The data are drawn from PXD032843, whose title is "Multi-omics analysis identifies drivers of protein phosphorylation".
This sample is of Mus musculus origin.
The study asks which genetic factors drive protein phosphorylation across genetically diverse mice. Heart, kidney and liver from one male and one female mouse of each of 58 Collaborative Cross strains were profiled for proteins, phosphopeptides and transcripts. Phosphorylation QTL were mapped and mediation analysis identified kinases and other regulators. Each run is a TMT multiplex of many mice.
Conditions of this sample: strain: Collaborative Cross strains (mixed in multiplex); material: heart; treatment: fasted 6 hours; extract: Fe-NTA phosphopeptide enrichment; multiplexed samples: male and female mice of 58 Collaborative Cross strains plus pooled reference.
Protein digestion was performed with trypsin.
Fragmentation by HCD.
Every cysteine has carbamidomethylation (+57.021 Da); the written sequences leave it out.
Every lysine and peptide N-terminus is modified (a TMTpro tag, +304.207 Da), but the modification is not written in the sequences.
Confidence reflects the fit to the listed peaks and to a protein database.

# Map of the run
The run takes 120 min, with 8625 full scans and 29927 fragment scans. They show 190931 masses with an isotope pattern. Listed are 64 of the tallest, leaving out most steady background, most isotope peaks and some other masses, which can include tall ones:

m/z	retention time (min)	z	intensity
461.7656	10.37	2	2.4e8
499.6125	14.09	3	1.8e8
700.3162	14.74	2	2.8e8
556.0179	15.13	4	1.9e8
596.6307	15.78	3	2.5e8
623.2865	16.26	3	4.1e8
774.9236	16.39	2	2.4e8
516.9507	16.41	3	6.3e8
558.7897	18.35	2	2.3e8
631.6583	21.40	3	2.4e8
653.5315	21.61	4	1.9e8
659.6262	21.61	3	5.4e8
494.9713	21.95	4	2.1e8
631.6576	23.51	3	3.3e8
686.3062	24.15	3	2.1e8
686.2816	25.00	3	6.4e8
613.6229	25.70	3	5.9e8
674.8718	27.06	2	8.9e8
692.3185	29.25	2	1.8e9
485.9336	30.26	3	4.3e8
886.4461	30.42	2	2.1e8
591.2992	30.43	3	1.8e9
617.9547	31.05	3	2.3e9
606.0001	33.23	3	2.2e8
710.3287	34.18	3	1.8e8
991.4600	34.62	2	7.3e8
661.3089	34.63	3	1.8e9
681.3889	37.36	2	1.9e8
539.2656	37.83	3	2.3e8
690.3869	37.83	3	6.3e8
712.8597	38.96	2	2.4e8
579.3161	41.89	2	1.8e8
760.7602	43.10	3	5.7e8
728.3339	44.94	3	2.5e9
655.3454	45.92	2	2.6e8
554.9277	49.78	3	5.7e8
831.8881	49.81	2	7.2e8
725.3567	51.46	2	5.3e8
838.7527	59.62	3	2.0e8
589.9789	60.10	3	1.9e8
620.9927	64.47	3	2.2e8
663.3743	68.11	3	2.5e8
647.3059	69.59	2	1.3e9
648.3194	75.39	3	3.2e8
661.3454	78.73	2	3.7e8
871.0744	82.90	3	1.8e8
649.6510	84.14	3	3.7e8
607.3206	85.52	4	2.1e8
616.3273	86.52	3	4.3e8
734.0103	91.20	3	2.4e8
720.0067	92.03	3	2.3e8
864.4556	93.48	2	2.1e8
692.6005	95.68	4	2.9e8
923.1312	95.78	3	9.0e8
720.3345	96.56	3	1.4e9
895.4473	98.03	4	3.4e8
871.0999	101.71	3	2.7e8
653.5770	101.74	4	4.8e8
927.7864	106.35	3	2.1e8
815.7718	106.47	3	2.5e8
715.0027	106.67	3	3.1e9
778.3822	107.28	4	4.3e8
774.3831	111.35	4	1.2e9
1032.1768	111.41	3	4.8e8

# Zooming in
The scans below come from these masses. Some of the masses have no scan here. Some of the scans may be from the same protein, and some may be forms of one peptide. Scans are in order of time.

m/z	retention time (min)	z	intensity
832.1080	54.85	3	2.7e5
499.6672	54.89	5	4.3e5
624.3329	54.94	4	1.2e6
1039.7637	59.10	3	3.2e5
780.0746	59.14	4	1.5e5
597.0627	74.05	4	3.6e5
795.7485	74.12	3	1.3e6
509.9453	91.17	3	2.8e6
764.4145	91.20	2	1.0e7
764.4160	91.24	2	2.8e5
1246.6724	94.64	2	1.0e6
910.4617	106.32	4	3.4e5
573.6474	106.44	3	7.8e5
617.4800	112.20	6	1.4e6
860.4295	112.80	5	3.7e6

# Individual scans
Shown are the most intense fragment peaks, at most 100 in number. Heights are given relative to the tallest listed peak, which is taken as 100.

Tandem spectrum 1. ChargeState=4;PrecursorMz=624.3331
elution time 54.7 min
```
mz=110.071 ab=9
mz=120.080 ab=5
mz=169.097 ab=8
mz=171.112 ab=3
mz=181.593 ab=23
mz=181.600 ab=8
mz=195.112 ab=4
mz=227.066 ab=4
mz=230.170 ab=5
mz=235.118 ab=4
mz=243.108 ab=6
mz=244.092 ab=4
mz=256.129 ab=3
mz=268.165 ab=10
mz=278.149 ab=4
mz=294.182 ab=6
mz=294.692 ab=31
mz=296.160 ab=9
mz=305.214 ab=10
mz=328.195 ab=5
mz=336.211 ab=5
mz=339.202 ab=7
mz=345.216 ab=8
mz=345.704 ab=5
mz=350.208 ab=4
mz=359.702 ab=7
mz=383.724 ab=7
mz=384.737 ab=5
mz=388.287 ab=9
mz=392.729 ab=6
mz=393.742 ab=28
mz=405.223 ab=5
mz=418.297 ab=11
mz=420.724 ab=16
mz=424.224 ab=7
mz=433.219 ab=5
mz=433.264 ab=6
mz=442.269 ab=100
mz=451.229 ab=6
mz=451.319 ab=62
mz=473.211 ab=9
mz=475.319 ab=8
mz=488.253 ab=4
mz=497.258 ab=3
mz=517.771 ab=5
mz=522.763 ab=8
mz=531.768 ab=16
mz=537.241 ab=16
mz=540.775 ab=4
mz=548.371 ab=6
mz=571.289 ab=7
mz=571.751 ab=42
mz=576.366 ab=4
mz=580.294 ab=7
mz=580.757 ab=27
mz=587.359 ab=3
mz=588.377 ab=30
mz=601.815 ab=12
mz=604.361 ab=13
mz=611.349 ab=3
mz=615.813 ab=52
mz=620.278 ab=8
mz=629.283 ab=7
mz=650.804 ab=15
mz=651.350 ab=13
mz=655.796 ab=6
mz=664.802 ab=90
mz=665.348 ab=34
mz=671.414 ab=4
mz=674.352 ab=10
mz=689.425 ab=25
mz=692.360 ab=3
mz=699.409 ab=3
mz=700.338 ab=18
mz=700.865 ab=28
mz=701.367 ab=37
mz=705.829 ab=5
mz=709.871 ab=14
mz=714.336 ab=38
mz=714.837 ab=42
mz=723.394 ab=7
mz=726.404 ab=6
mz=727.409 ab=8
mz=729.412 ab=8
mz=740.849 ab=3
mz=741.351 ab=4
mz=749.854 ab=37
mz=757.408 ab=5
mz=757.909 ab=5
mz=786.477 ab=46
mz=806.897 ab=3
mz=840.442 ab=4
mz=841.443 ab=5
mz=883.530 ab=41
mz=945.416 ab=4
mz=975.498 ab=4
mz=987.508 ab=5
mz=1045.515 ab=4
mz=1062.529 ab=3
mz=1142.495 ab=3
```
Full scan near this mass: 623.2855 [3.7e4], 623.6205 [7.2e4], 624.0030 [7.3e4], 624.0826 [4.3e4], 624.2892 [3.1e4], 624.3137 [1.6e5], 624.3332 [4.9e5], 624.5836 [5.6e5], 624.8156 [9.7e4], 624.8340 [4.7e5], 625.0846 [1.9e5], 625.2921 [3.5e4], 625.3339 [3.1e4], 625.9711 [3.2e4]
Best match: RGS[Phospho]MEQSPAVALPPTHK
Probability correct: 99%
Other contenders: none
Ion assignments: y1 (451.319); y2 (588.377); y2++ (294.692); y3 (689.425); y3++ (345.216); y4 (786.477); y4++ (393.742); y5 (883.530); y5++ (442.269); b5 (945.416); b5++ (473.211); b6++ (537.241); b7++ (580.757); b8++ (629.283); b9++ (664.802); b10++ (714.336); b11++ (749.854); y3-H2O (671.414); y3-H2O++ (336.211); y4-H2O++ (384.737); y5-H2O++ (433.264); b3-H3PO4 (587.359); b3-H3PO4++ (294.182); b4-H3PO4++ (359.702); b5-H3PO4++ (424.224); b6-H3PO4 (975.498); b6-H3PO4++ (488.253); b7-H3PO4 (1062.529); b7-H2O (1142.495); b7-H3PO4++ (531.768); b7-H2O++ (571.751); b8-H3PO4++ (580.294); b8-H2O++ (620.278); b9-H3PO4++ (615.813); b9-H2O++ (655.796); b10-H3PO4++ (665.348); b10-NH3++ (705.829); b11-H3PO4++ (700.865); b11-H2O++ (740.849); b12-H3PO4++ (757.408); int. PA (169.097); int. AV (171.112); int. PP (195.112); int. SPA (256.129); int. PAV (268.165); int. PPT-H2O (278.149); int. PPT (296.160); int. PAVA (339.202); int. PPTH (433.219); Imm-H (110.071); intact tag (305.214); b11-H3PO4++ M+1 (701.367); b10++ M+1 (714.837); b11-H2O++ M+1 (741.351); b12-H3PO4++ M+1 (757.909)

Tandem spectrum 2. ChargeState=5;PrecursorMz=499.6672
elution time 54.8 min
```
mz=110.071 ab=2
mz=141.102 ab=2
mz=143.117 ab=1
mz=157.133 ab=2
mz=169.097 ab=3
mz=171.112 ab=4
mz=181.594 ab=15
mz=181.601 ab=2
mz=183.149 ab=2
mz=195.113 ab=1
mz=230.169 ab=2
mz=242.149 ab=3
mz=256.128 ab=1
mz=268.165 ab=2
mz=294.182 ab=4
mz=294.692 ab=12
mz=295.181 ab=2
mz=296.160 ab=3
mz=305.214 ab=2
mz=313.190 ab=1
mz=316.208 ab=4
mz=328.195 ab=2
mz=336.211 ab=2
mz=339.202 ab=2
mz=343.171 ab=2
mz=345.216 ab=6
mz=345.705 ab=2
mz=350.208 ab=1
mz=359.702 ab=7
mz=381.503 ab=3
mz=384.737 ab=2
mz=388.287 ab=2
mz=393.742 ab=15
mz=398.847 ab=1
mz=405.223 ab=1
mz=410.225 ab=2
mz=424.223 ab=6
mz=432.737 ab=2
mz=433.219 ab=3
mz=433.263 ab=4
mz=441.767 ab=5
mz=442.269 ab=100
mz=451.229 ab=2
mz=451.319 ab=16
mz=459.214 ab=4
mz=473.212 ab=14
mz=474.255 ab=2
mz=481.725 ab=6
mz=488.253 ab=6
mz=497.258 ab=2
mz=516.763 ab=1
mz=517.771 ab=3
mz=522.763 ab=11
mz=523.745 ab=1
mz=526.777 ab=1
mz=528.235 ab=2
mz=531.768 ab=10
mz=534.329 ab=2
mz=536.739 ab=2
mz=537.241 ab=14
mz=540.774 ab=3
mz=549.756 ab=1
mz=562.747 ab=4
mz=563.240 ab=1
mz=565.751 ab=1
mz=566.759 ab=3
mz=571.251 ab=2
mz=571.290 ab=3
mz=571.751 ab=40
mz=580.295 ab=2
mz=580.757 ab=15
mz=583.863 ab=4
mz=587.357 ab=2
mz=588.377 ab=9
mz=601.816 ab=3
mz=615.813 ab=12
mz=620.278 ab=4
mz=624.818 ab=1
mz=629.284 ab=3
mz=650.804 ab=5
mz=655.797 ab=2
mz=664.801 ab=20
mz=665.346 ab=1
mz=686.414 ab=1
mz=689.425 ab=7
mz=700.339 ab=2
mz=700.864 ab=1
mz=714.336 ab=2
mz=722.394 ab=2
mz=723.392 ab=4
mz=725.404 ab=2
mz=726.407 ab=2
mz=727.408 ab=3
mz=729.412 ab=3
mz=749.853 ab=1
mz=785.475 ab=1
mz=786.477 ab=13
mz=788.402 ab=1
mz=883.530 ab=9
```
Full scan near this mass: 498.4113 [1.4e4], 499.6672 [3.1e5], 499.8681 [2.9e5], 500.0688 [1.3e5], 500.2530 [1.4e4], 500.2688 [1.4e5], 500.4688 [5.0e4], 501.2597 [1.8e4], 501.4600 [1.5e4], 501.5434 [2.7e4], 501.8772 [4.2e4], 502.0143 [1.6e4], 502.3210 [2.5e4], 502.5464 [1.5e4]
Same neutral mass as scan 1, in a different charge state and at about the same time. The peaks in common include scan 1's y2, y2++, y3, y3++, y4, y4++, y5 and y5++.
Best match: RGS[Phospho]MEQSPAVALPPTHK
Probability correct: 99%
Other contenders: none
Ion assignments: y1 (451.319); y2 (588.377); y2++ (294.692); y3 (689.425); y3++ (345.216); y4 (786.477); y4++ (393.742); y5 (883.530); y5++ (442.269); y5+++ (295.181); y7++ (534.329); y8++ (583.863); b3++ (343.171); b5++ (473.212); b6++ (537.241); b7++ (580.757); b8++ (629.284); b9++ (664.801); b10++ (714.336); b11++ (749.853); y3-H2O++ (336.211); y4-H2O++ (384.737); y5-H2O++ (433.263); b3-H3PO4 (587.357); b3-H3PO4++ (294.182); b4-H3PO4++ (359.702); b5-H3PO4++ (424.223); b6-H3PO4++ (488.253); b6-H2O++ (528.235); b7-H3PO4++ (531.768); b7-H2O++ (571.751); b8-H3PO4++ (580.295); b8-H2O++ (620.278); b9-H3PO4++ (615.813); b9-H2O++ (655.797); b10-H3PO4++ (665.346); b11-H3PO4++ (700.864); int. PA-CO (141.102); int. AV-CO (143.117); int. PA (169.097); int. AV (171.112); int. PP (195.113); int. AVA (242.149); int. SPA (256.128); int. PAV (268.165); int. PPT (296.160); int. PAVA (339.202); int. PPTH (433.219); Imm-H (110.071); intact tag (305.214)

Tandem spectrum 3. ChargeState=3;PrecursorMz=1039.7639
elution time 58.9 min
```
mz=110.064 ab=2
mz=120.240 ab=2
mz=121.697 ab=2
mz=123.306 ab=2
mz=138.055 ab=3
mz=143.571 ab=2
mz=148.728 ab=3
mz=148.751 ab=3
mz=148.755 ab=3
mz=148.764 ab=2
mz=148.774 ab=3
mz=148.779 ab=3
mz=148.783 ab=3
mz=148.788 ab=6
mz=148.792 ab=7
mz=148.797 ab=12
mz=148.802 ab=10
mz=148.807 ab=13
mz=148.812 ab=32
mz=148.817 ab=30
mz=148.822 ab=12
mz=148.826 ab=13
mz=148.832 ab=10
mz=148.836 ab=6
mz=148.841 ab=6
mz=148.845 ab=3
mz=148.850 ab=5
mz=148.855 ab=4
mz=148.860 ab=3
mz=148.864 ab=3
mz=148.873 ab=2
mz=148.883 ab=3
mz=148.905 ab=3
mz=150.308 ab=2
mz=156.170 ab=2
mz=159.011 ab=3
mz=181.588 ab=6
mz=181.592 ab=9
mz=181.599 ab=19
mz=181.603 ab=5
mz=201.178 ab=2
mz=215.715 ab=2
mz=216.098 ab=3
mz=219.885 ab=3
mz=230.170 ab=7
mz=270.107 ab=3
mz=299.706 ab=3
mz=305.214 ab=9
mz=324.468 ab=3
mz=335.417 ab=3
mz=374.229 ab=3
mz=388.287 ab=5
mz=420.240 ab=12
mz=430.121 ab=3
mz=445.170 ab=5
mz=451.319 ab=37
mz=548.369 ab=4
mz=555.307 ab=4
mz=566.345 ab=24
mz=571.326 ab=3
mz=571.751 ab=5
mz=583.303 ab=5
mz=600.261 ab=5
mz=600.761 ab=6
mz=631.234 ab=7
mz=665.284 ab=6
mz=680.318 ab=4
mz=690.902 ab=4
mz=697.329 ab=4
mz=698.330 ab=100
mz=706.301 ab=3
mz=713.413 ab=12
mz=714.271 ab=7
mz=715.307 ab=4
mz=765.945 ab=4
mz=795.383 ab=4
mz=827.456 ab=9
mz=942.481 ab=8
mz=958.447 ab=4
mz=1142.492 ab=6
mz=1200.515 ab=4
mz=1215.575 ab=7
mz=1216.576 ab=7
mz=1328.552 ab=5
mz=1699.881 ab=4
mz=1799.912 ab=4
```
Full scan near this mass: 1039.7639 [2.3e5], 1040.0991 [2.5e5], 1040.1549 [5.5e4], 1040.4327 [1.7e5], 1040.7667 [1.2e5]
Best match: DYDPYS[Phospho]DGETCSQGSEDNFDK
Probability correct: 99%
Other contenders: none
Ion assignments: y1 (451.319); y2 (566.345); y3 (713.413); y4 (827.456); y5 (942.481); y8 (1215.575); b1 (420.240); b2 (583.303); b3 (698.330); b4 (795.383); b5 (958.447); b3-H2O (680.318); b7-H3PO4 (1142.492); b9-H3PO4 (1328.552); a2 (555.307); intact tag (305.214); y8 M+1 (1216.576)

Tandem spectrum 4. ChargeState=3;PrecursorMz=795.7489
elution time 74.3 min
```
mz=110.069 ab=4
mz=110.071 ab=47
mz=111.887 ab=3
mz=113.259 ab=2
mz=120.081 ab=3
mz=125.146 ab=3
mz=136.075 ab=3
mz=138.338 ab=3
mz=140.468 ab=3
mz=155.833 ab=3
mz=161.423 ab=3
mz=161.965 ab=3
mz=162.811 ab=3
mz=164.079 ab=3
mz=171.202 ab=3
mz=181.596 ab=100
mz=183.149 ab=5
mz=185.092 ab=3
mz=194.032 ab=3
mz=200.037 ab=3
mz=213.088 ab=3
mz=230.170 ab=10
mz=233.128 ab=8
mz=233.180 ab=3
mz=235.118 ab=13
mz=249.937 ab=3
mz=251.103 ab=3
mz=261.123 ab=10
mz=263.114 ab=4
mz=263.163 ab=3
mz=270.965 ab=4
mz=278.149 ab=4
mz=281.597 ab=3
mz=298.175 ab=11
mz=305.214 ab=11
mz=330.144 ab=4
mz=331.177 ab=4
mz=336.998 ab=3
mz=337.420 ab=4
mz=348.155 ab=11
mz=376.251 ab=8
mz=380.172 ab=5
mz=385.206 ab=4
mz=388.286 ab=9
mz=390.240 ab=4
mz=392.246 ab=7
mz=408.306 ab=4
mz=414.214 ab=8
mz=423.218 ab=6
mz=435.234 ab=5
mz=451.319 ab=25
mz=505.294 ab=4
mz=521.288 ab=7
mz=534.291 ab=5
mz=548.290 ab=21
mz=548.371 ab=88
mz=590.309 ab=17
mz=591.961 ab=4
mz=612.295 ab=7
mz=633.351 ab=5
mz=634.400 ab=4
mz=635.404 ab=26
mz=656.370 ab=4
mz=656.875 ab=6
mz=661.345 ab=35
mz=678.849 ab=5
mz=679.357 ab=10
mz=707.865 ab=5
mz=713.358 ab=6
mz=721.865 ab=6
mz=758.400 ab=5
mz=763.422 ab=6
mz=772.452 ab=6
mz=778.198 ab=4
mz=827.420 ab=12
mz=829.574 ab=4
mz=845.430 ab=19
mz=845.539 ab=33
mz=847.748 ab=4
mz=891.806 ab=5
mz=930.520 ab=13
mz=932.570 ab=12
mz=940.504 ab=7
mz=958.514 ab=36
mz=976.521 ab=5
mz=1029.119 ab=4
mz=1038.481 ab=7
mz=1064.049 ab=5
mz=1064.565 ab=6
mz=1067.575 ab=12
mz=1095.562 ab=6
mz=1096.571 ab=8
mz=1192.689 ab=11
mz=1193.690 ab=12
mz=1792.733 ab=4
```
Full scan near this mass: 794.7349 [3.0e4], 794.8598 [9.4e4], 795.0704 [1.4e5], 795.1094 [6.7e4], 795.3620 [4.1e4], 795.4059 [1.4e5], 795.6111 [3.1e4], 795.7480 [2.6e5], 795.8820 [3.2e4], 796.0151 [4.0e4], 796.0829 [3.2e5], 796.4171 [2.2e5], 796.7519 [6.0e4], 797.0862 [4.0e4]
Best match: SES[Phospho]APSLHPYSPLSPK
Probability correct: 90%
Other contenders: SESAPS[Phospho]LHPYSPLSPK, probability 5%
The peaks do not settle the modification site.
Ion assignments under the best match: y1 (451.319); y2 (548.371); y3 (635.404); y5 (845.539); y6 (932.570); y8 (1192.689); b1 (392.246); b2 (521.288); y9-H2O++ (656.370); b3-H3PO4 (590.309); b4-H3PO4 (661.345); b5-H3PO4 (758.400); b6-H3PO4 (845.430); b7-H3PO4 (958.514); b7-H2O (1038.481); b8-H3PO4++ (548.290); b11-H3PO4++ (721.865); int. PS (185.092); int. PY-CO (233.128); int. HP (235.118); int. YS (251.103); int. PY (261.123); int. PSL (298.175); int. PYS-H2O (330.144); int. PYS (348.155); int. SPLS (385.206); int. PSLH (435.234); Imm-H (110.071); Imm-Y (136.075); intact tag (305.214); y9-H2O++ M+1 (656.875); y8 M+1 (1193.690)

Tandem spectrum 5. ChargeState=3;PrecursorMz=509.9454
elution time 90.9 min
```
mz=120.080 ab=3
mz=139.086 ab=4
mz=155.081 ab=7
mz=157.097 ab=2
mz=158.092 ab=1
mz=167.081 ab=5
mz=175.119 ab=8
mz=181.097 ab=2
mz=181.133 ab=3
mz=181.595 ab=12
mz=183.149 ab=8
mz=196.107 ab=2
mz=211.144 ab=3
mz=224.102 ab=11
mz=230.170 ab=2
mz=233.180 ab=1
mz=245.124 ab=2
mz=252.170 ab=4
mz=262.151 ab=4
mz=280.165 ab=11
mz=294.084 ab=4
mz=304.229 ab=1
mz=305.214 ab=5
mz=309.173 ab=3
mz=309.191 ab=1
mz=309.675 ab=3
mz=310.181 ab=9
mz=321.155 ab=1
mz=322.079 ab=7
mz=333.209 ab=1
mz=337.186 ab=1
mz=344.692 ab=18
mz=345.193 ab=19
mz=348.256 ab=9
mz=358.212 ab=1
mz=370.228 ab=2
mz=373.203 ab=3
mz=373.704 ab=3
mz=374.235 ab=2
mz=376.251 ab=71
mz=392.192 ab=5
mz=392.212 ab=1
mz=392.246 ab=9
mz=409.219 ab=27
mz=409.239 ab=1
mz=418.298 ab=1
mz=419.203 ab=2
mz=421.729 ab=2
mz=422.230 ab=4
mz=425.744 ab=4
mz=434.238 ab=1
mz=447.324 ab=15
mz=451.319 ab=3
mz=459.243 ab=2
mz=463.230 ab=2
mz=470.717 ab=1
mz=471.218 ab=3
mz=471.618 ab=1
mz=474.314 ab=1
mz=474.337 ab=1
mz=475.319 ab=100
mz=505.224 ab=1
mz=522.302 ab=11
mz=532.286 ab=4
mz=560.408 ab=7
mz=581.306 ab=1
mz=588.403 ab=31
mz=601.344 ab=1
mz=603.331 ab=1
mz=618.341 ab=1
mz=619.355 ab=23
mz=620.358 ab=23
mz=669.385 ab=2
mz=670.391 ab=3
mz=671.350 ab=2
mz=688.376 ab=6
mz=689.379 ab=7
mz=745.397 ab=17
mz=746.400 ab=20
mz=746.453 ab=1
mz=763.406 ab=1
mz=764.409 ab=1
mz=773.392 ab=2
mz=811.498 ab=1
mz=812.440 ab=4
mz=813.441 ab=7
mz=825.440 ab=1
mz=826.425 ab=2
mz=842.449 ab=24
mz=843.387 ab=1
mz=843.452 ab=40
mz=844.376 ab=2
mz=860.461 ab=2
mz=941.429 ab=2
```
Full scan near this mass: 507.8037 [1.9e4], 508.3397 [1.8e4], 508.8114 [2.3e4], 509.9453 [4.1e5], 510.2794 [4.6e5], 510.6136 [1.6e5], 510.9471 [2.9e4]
Best match: AVLPGS[Phospho]PIFSR
Probability correct: 99%
Other contenders: none
Ion assignments: y1 (175.119); y2 (262.151); y3 (409.219); y4 (522.302); y5 (619.355); y5++ (310.181); y8++ (470.717); b1 (376.251); b2 (475.319); b3 (588.403); y1-NH3 (158.092); y2-NH3 (245.124); y3-NH3 (392.192); y3-H2O++ (196.107); y5-H2O (601.344); y6-H3PO4 (688.376); y6-H3PO4++ (344.692); y7-H3PO4 (745.397); y7-H3PO4++ (373.203); y8-H3PO4 (842.449); y8-H3PO4++ (421.729); b6-H3PO4 (811.498); a1 (348.256); a2 (447.324); a3 (560.408); int. PG (155.081); int. LP-CO (183.149); int. LP (211.144); int. PGS[Phospho] (322.079); int. PIF (358.212); Imm-F (120.080); intact tag (305.214)

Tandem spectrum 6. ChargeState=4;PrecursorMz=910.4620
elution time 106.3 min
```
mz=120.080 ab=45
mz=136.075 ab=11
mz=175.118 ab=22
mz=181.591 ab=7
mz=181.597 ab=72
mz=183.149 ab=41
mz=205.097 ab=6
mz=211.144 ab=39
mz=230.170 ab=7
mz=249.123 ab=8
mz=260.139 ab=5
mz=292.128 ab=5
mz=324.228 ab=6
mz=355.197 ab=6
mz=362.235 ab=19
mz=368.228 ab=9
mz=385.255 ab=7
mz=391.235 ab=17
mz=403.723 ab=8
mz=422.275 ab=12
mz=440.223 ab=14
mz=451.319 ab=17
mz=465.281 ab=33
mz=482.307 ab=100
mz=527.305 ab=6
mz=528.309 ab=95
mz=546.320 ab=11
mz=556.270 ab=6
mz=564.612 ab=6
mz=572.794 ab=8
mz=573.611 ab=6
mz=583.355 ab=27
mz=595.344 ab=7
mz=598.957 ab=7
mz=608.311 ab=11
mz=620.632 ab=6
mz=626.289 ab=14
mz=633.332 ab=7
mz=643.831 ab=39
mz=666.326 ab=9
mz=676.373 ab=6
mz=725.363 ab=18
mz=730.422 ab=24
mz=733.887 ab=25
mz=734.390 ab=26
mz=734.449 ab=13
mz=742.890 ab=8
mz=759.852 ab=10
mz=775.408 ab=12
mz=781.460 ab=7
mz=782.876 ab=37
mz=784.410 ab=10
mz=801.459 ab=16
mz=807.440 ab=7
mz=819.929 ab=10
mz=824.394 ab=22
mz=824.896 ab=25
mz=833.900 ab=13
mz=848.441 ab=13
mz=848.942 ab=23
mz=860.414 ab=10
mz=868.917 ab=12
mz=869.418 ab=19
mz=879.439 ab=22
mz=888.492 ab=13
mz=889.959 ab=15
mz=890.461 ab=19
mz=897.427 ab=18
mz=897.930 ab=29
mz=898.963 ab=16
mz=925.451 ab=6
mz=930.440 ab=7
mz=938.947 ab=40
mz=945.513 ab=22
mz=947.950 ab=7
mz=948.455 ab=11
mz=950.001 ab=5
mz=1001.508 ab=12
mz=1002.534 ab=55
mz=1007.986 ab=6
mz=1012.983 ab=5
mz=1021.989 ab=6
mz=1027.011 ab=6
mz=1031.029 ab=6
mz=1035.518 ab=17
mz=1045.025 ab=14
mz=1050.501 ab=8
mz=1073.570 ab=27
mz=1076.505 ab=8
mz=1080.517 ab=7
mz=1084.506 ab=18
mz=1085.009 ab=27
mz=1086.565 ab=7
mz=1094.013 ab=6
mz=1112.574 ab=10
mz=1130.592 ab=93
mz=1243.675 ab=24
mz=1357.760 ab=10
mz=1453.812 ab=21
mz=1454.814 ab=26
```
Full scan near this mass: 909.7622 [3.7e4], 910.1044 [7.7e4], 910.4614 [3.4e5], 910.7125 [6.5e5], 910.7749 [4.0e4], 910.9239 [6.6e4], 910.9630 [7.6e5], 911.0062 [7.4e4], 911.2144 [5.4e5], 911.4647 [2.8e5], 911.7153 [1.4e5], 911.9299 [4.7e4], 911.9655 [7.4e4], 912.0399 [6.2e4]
Best match: GPS[Phospho]PRPPAAAYDTAGTFGSPLLGAGGSAFTPPLR
Probability correct: 99%
Other contenders: none
Ion assignments: y1 (175.118); y3 (385.255); y4 (482.307); y5 (583.355); y6 (730.422); y7 (801.459); y8 (888.492); y9 (945.513); y10 (1002.534); y11 (1073.570); y12 (1130.592); y13 (1243.675); y15 (1453.812); b1 (362.235); b3 (626.289); b5 (879.439); b5++ (440.223); b8++ (572.794); b9++ (608.311); b10++ (643.831); b11++ (725.363); b12++ (782.876); b14++ (868.917); b15++ (897.427); b16++ (947.950); y3-NH3 (368.228); y4-NH3 (465.281); y12-H2O (1112.574); b3-H3PO4 (528.309); b5-H3PO4 (781.460); b5-H3PO4++ (391.235); b11-H3PO4++ (676.373); b12-H3PO4++ (733.887); b13-H3PO4++ (784.410); b13-H2O++ (824.394); b14-H3PO4++ (819.929); b15-H3PO4++ (848.441); b16-H3PO4++ (898.963); b16-H2O++ (938.947); b19-H2O++ (1084.506); b19-NH3++ (1085.009); int. PL-CO (183.149); int. FG (205.097); int. PL (211.144); int. TF (249.123); int. FGS (292.128); int. PLL (324.228); int. GSPL (355.197); Imm-F (120.080); Imm-Y (136.075); b12-H3PO4++ M+1 (734.390); b13-H2O++ M+1 (824.896); b15-H3PO4++ M+1 (848.942); b14++ M+1 (869.418); b15++ M+1 (897.930); b16++ M+1 (948.455); y15 M+1 (1454.814)

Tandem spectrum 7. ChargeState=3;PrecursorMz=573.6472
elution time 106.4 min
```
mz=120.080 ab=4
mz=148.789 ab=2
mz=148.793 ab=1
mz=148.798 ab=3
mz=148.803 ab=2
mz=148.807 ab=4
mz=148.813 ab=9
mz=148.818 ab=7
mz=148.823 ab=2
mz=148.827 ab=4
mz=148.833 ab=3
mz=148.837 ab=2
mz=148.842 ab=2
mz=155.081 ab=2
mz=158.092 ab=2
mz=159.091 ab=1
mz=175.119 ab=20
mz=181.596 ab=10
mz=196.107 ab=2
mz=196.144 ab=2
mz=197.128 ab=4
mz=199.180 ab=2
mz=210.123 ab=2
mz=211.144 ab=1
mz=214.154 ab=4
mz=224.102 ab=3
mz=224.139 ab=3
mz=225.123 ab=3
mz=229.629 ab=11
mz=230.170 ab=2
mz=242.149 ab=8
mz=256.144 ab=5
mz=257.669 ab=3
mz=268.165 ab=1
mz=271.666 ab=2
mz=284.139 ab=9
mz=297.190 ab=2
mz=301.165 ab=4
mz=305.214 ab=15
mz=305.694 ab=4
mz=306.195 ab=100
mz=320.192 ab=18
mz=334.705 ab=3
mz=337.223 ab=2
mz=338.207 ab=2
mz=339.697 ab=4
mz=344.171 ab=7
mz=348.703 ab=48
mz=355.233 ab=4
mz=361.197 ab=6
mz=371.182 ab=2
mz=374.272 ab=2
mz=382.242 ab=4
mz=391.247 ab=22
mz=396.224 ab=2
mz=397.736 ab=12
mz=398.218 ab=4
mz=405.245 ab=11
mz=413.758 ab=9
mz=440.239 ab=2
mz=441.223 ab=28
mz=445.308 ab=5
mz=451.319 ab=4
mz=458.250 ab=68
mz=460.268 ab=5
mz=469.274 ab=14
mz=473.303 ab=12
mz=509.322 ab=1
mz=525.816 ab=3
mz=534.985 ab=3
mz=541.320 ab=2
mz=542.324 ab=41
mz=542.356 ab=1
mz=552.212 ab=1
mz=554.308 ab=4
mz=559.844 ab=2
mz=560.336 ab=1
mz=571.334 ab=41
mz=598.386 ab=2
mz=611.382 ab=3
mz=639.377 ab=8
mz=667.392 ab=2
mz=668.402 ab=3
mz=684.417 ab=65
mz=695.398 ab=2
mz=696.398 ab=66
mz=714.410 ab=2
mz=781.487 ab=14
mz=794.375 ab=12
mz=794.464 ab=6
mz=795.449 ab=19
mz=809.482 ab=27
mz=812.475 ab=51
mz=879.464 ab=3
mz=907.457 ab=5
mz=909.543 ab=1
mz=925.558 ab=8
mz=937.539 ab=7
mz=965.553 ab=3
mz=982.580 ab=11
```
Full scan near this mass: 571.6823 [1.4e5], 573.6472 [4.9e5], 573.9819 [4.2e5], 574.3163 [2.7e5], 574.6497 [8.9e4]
Best match: PAS[Phospho]PGLQLLPWR
Probability correct: 99%
Other contenders: none
Ion assignments: y1 (175.119); y2 (361.197); y3 (458.250); y3++ (229.629); y4 (571.334); y5 (684.417); y6 (812.475); y7 (925.558); y8 (982.580); b2 (473.303); b5 (794.375); b6 (907.457); y1-NH3 (158.092); y2-NH3 (344.171); y3-H2O (440.239); y3-NH3 (441.223); y4-NH3 (554.308); y5-NH3 (667.392); y6-NH3 (795.449); y8-NH3 (965.553); b3-H3PO4 (542.324); b4-H3PO4 (639.377); b5-H3PO4 (696.398); b6-H3PO4 (809.482); b7-H3PO4 (937.539); a1 (374.272); a2 (445.308); a6 (879.464); int. PG (155.081); int. LP (211.144); int. LQ-CO (214.154); int. LQ (242.149); int. PW-CO (256.144); int. PGL (268.165); int. PW (284.139); int. LQL (355.233); int. PGLQ (396.224); Imm-W (159.091); intact tag (305.214)

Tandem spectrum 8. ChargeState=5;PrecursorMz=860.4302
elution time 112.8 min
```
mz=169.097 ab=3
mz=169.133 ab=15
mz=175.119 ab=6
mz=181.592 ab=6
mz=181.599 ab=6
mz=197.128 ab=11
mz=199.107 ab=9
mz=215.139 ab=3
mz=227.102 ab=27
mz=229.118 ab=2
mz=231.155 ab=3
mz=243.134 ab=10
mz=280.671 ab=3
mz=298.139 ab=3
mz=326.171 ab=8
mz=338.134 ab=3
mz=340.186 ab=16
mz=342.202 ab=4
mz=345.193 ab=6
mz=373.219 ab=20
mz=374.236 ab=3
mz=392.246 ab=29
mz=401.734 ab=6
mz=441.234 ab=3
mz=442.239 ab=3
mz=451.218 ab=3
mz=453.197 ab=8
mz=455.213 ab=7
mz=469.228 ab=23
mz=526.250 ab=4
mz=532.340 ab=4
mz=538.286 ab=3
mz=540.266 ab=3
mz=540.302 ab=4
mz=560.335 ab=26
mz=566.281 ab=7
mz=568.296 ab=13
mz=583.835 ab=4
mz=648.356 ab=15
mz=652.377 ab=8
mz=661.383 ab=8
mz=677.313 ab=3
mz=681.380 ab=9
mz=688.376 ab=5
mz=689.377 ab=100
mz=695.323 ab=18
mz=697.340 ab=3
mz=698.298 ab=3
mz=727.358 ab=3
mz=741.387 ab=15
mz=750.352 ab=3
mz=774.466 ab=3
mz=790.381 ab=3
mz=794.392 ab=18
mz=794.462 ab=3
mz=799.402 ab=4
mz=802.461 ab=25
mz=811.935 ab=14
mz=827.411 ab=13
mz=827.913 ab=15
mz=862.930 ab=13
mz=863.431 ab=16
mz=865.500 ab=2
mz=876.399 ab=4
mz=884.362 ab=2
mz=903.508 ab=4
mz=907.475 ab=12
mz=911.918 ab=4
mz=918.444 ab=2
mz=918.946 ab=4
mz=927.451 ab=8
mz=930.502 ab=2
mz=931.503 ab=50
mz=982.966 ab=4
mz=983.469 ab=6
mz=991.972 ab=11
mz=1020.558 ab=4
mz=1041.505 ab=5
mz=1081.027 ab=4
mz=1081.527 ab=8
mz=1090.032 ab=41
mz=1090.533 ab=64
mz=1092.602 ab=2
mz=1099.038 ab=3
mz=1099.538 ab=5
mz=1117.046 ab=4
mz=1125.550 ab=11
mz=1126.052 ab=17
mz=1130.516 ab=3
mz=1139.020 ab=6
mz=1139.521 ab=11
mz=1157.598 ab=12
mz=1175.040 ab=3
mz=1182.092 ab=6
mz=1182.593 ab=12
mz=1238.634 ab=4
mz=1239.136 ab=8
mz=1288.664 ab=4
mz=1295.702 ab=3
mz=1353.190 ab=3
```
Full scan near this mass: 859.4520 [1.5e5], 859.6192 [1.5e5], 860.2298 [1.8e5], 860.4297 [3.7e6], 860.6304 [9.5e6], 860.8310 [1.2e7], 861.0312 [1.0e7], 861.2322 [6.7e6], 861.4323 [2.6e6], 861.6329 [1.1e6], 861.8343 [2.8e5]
Best match: SPAELEPEPELEVLLAPVEEAGDADEGTVTRPLS[Phospho]PTR
Probability correct: 98%
Other contenders: none
Ion assignments: y1 (175.119); y3 (373.219); y6 (750.352); y12++ (697.340); y14++ (790.381); y16++ (876.399); y17++ (911.918); y21++ (1139.020); b1 (392.246); b3 (560.335); b4 (689.377); b5 (802.461); b6 (931.503); b8 (1157.598); y4-H3PO4 (442.239); y6-H3PO4 (652.377); y11-H3PO4++ (583.835); y12-H3PO4 (1295.702); y12-H3PO4++ (648.356); y14-H3PO4++ (741.387); y16-H3PO4++ (827.411); y17-H3PO4++ (862.930); y18-H3PO4++ (927.451); y19-H3PO4++ (991.972); y20-H3PO4++ (1041.505); y21-H3PO4++ (1090.032); y21-NH3++ (1130.516); y22-H3PO4++ (1125.550); y23-H3PO4++ (1182.092); y24-H3PO4++ (1238.634); a3 (532.340); a4 (661.383); a5 (774.466); a6 (903.508); int. PA (169.097); int. PV-CO (169.133); int. PV (197.128); int. PT (199.107); int. EL-CO (215.139); int. EP (227.102); int. EV (229.118); int. EL (243.134); int. PAE (298.139); int. PVE (326.171); int. LEP (340.186); int. LEV (342.202); int. EPEP (453.197); int. PVEE (455.213); int. ELEP (469.228); int. PVEEA (526.250); int. PAELE (540.266); int. PEPEL (566.281); int. PELEV (568.296); int. PELEVL (681.380); int. PEPELE (695.323); y16-H3PO4++ M+1 (827.913); y17-H3PO4++ M+1 (863.431); y21-H3PO4++ M+1 (1090.533); y22-H3PO4++ M+1 (1126.052); y21++ M+1 (1139.521); y23-H3PO4++ M+1 (1182.593); y24-H3PO4++ M+1 (1239.136)

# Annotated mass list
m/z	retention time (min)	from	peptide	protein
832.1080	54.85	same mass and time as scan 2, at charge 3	RGS[Phospho]MEQSPAVALPPTHK	Ppp1r13l
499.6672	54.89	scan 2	RGS[Phospho]MEQSPAVALPPTHK	Ppp1r13l
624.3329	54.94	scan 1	RGS[Phospho]MEQSPAVALPPTHK	Ppp1r13l
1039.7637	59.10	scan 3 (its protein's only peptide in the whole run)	DYDPYS[Phospho]DGETCSQGSEDNFDK	Zc3h8 (rests on one peptide)
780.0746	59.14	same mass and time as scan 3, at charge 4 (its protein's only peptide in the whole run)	DYDPYS[Phospho]DGETCSQGSEDNFDK	Zc3h8 (rests on one peptide)
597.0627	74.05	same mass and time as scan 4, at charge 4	SES[Phospho]APSLHPYSPLSPK (site uncertain)	Ppp1r13l
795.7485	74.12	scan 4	SES[Phospho]APSLHPYSPLSPK (site uncertain)	Ppp1r13l
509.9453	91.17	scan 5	AVLPGS[Phospho]PIFSR	Ppp1r13l
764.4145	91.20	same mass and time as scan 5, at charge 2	AVLPGS[Phospho]PIFSR	Ppp1r13l
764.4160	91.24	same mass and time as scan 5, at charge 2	AVLPGS[Phospho]PIFSR	Ppp1r13l
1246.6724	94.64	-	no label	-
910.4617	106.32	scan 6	GPS[Phospho]PRPPAAAYDTAGTFGSPLLGAGGSAFTPPLR	Ppp1r13l
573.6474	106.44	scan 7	PAS[Phospho]PGLQLLPWR	Ppp1r13l
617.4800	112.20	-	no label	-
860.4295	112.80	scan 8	SPAELEPEPELEVLLAPVEEAGDADEGTVTRPLS[Phospho]PTR	Ppp1r13l

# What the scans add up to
- Scans 1, 2, 4, 5, 6, 7 and 8: 6 peptides of RelA-associated inhibitor (Ppp1r13l, Q5I1X5). These scans cover residues 100-115, 201-234, 277-288, 389-399, 452-488 and 520-536 of its 824 residues.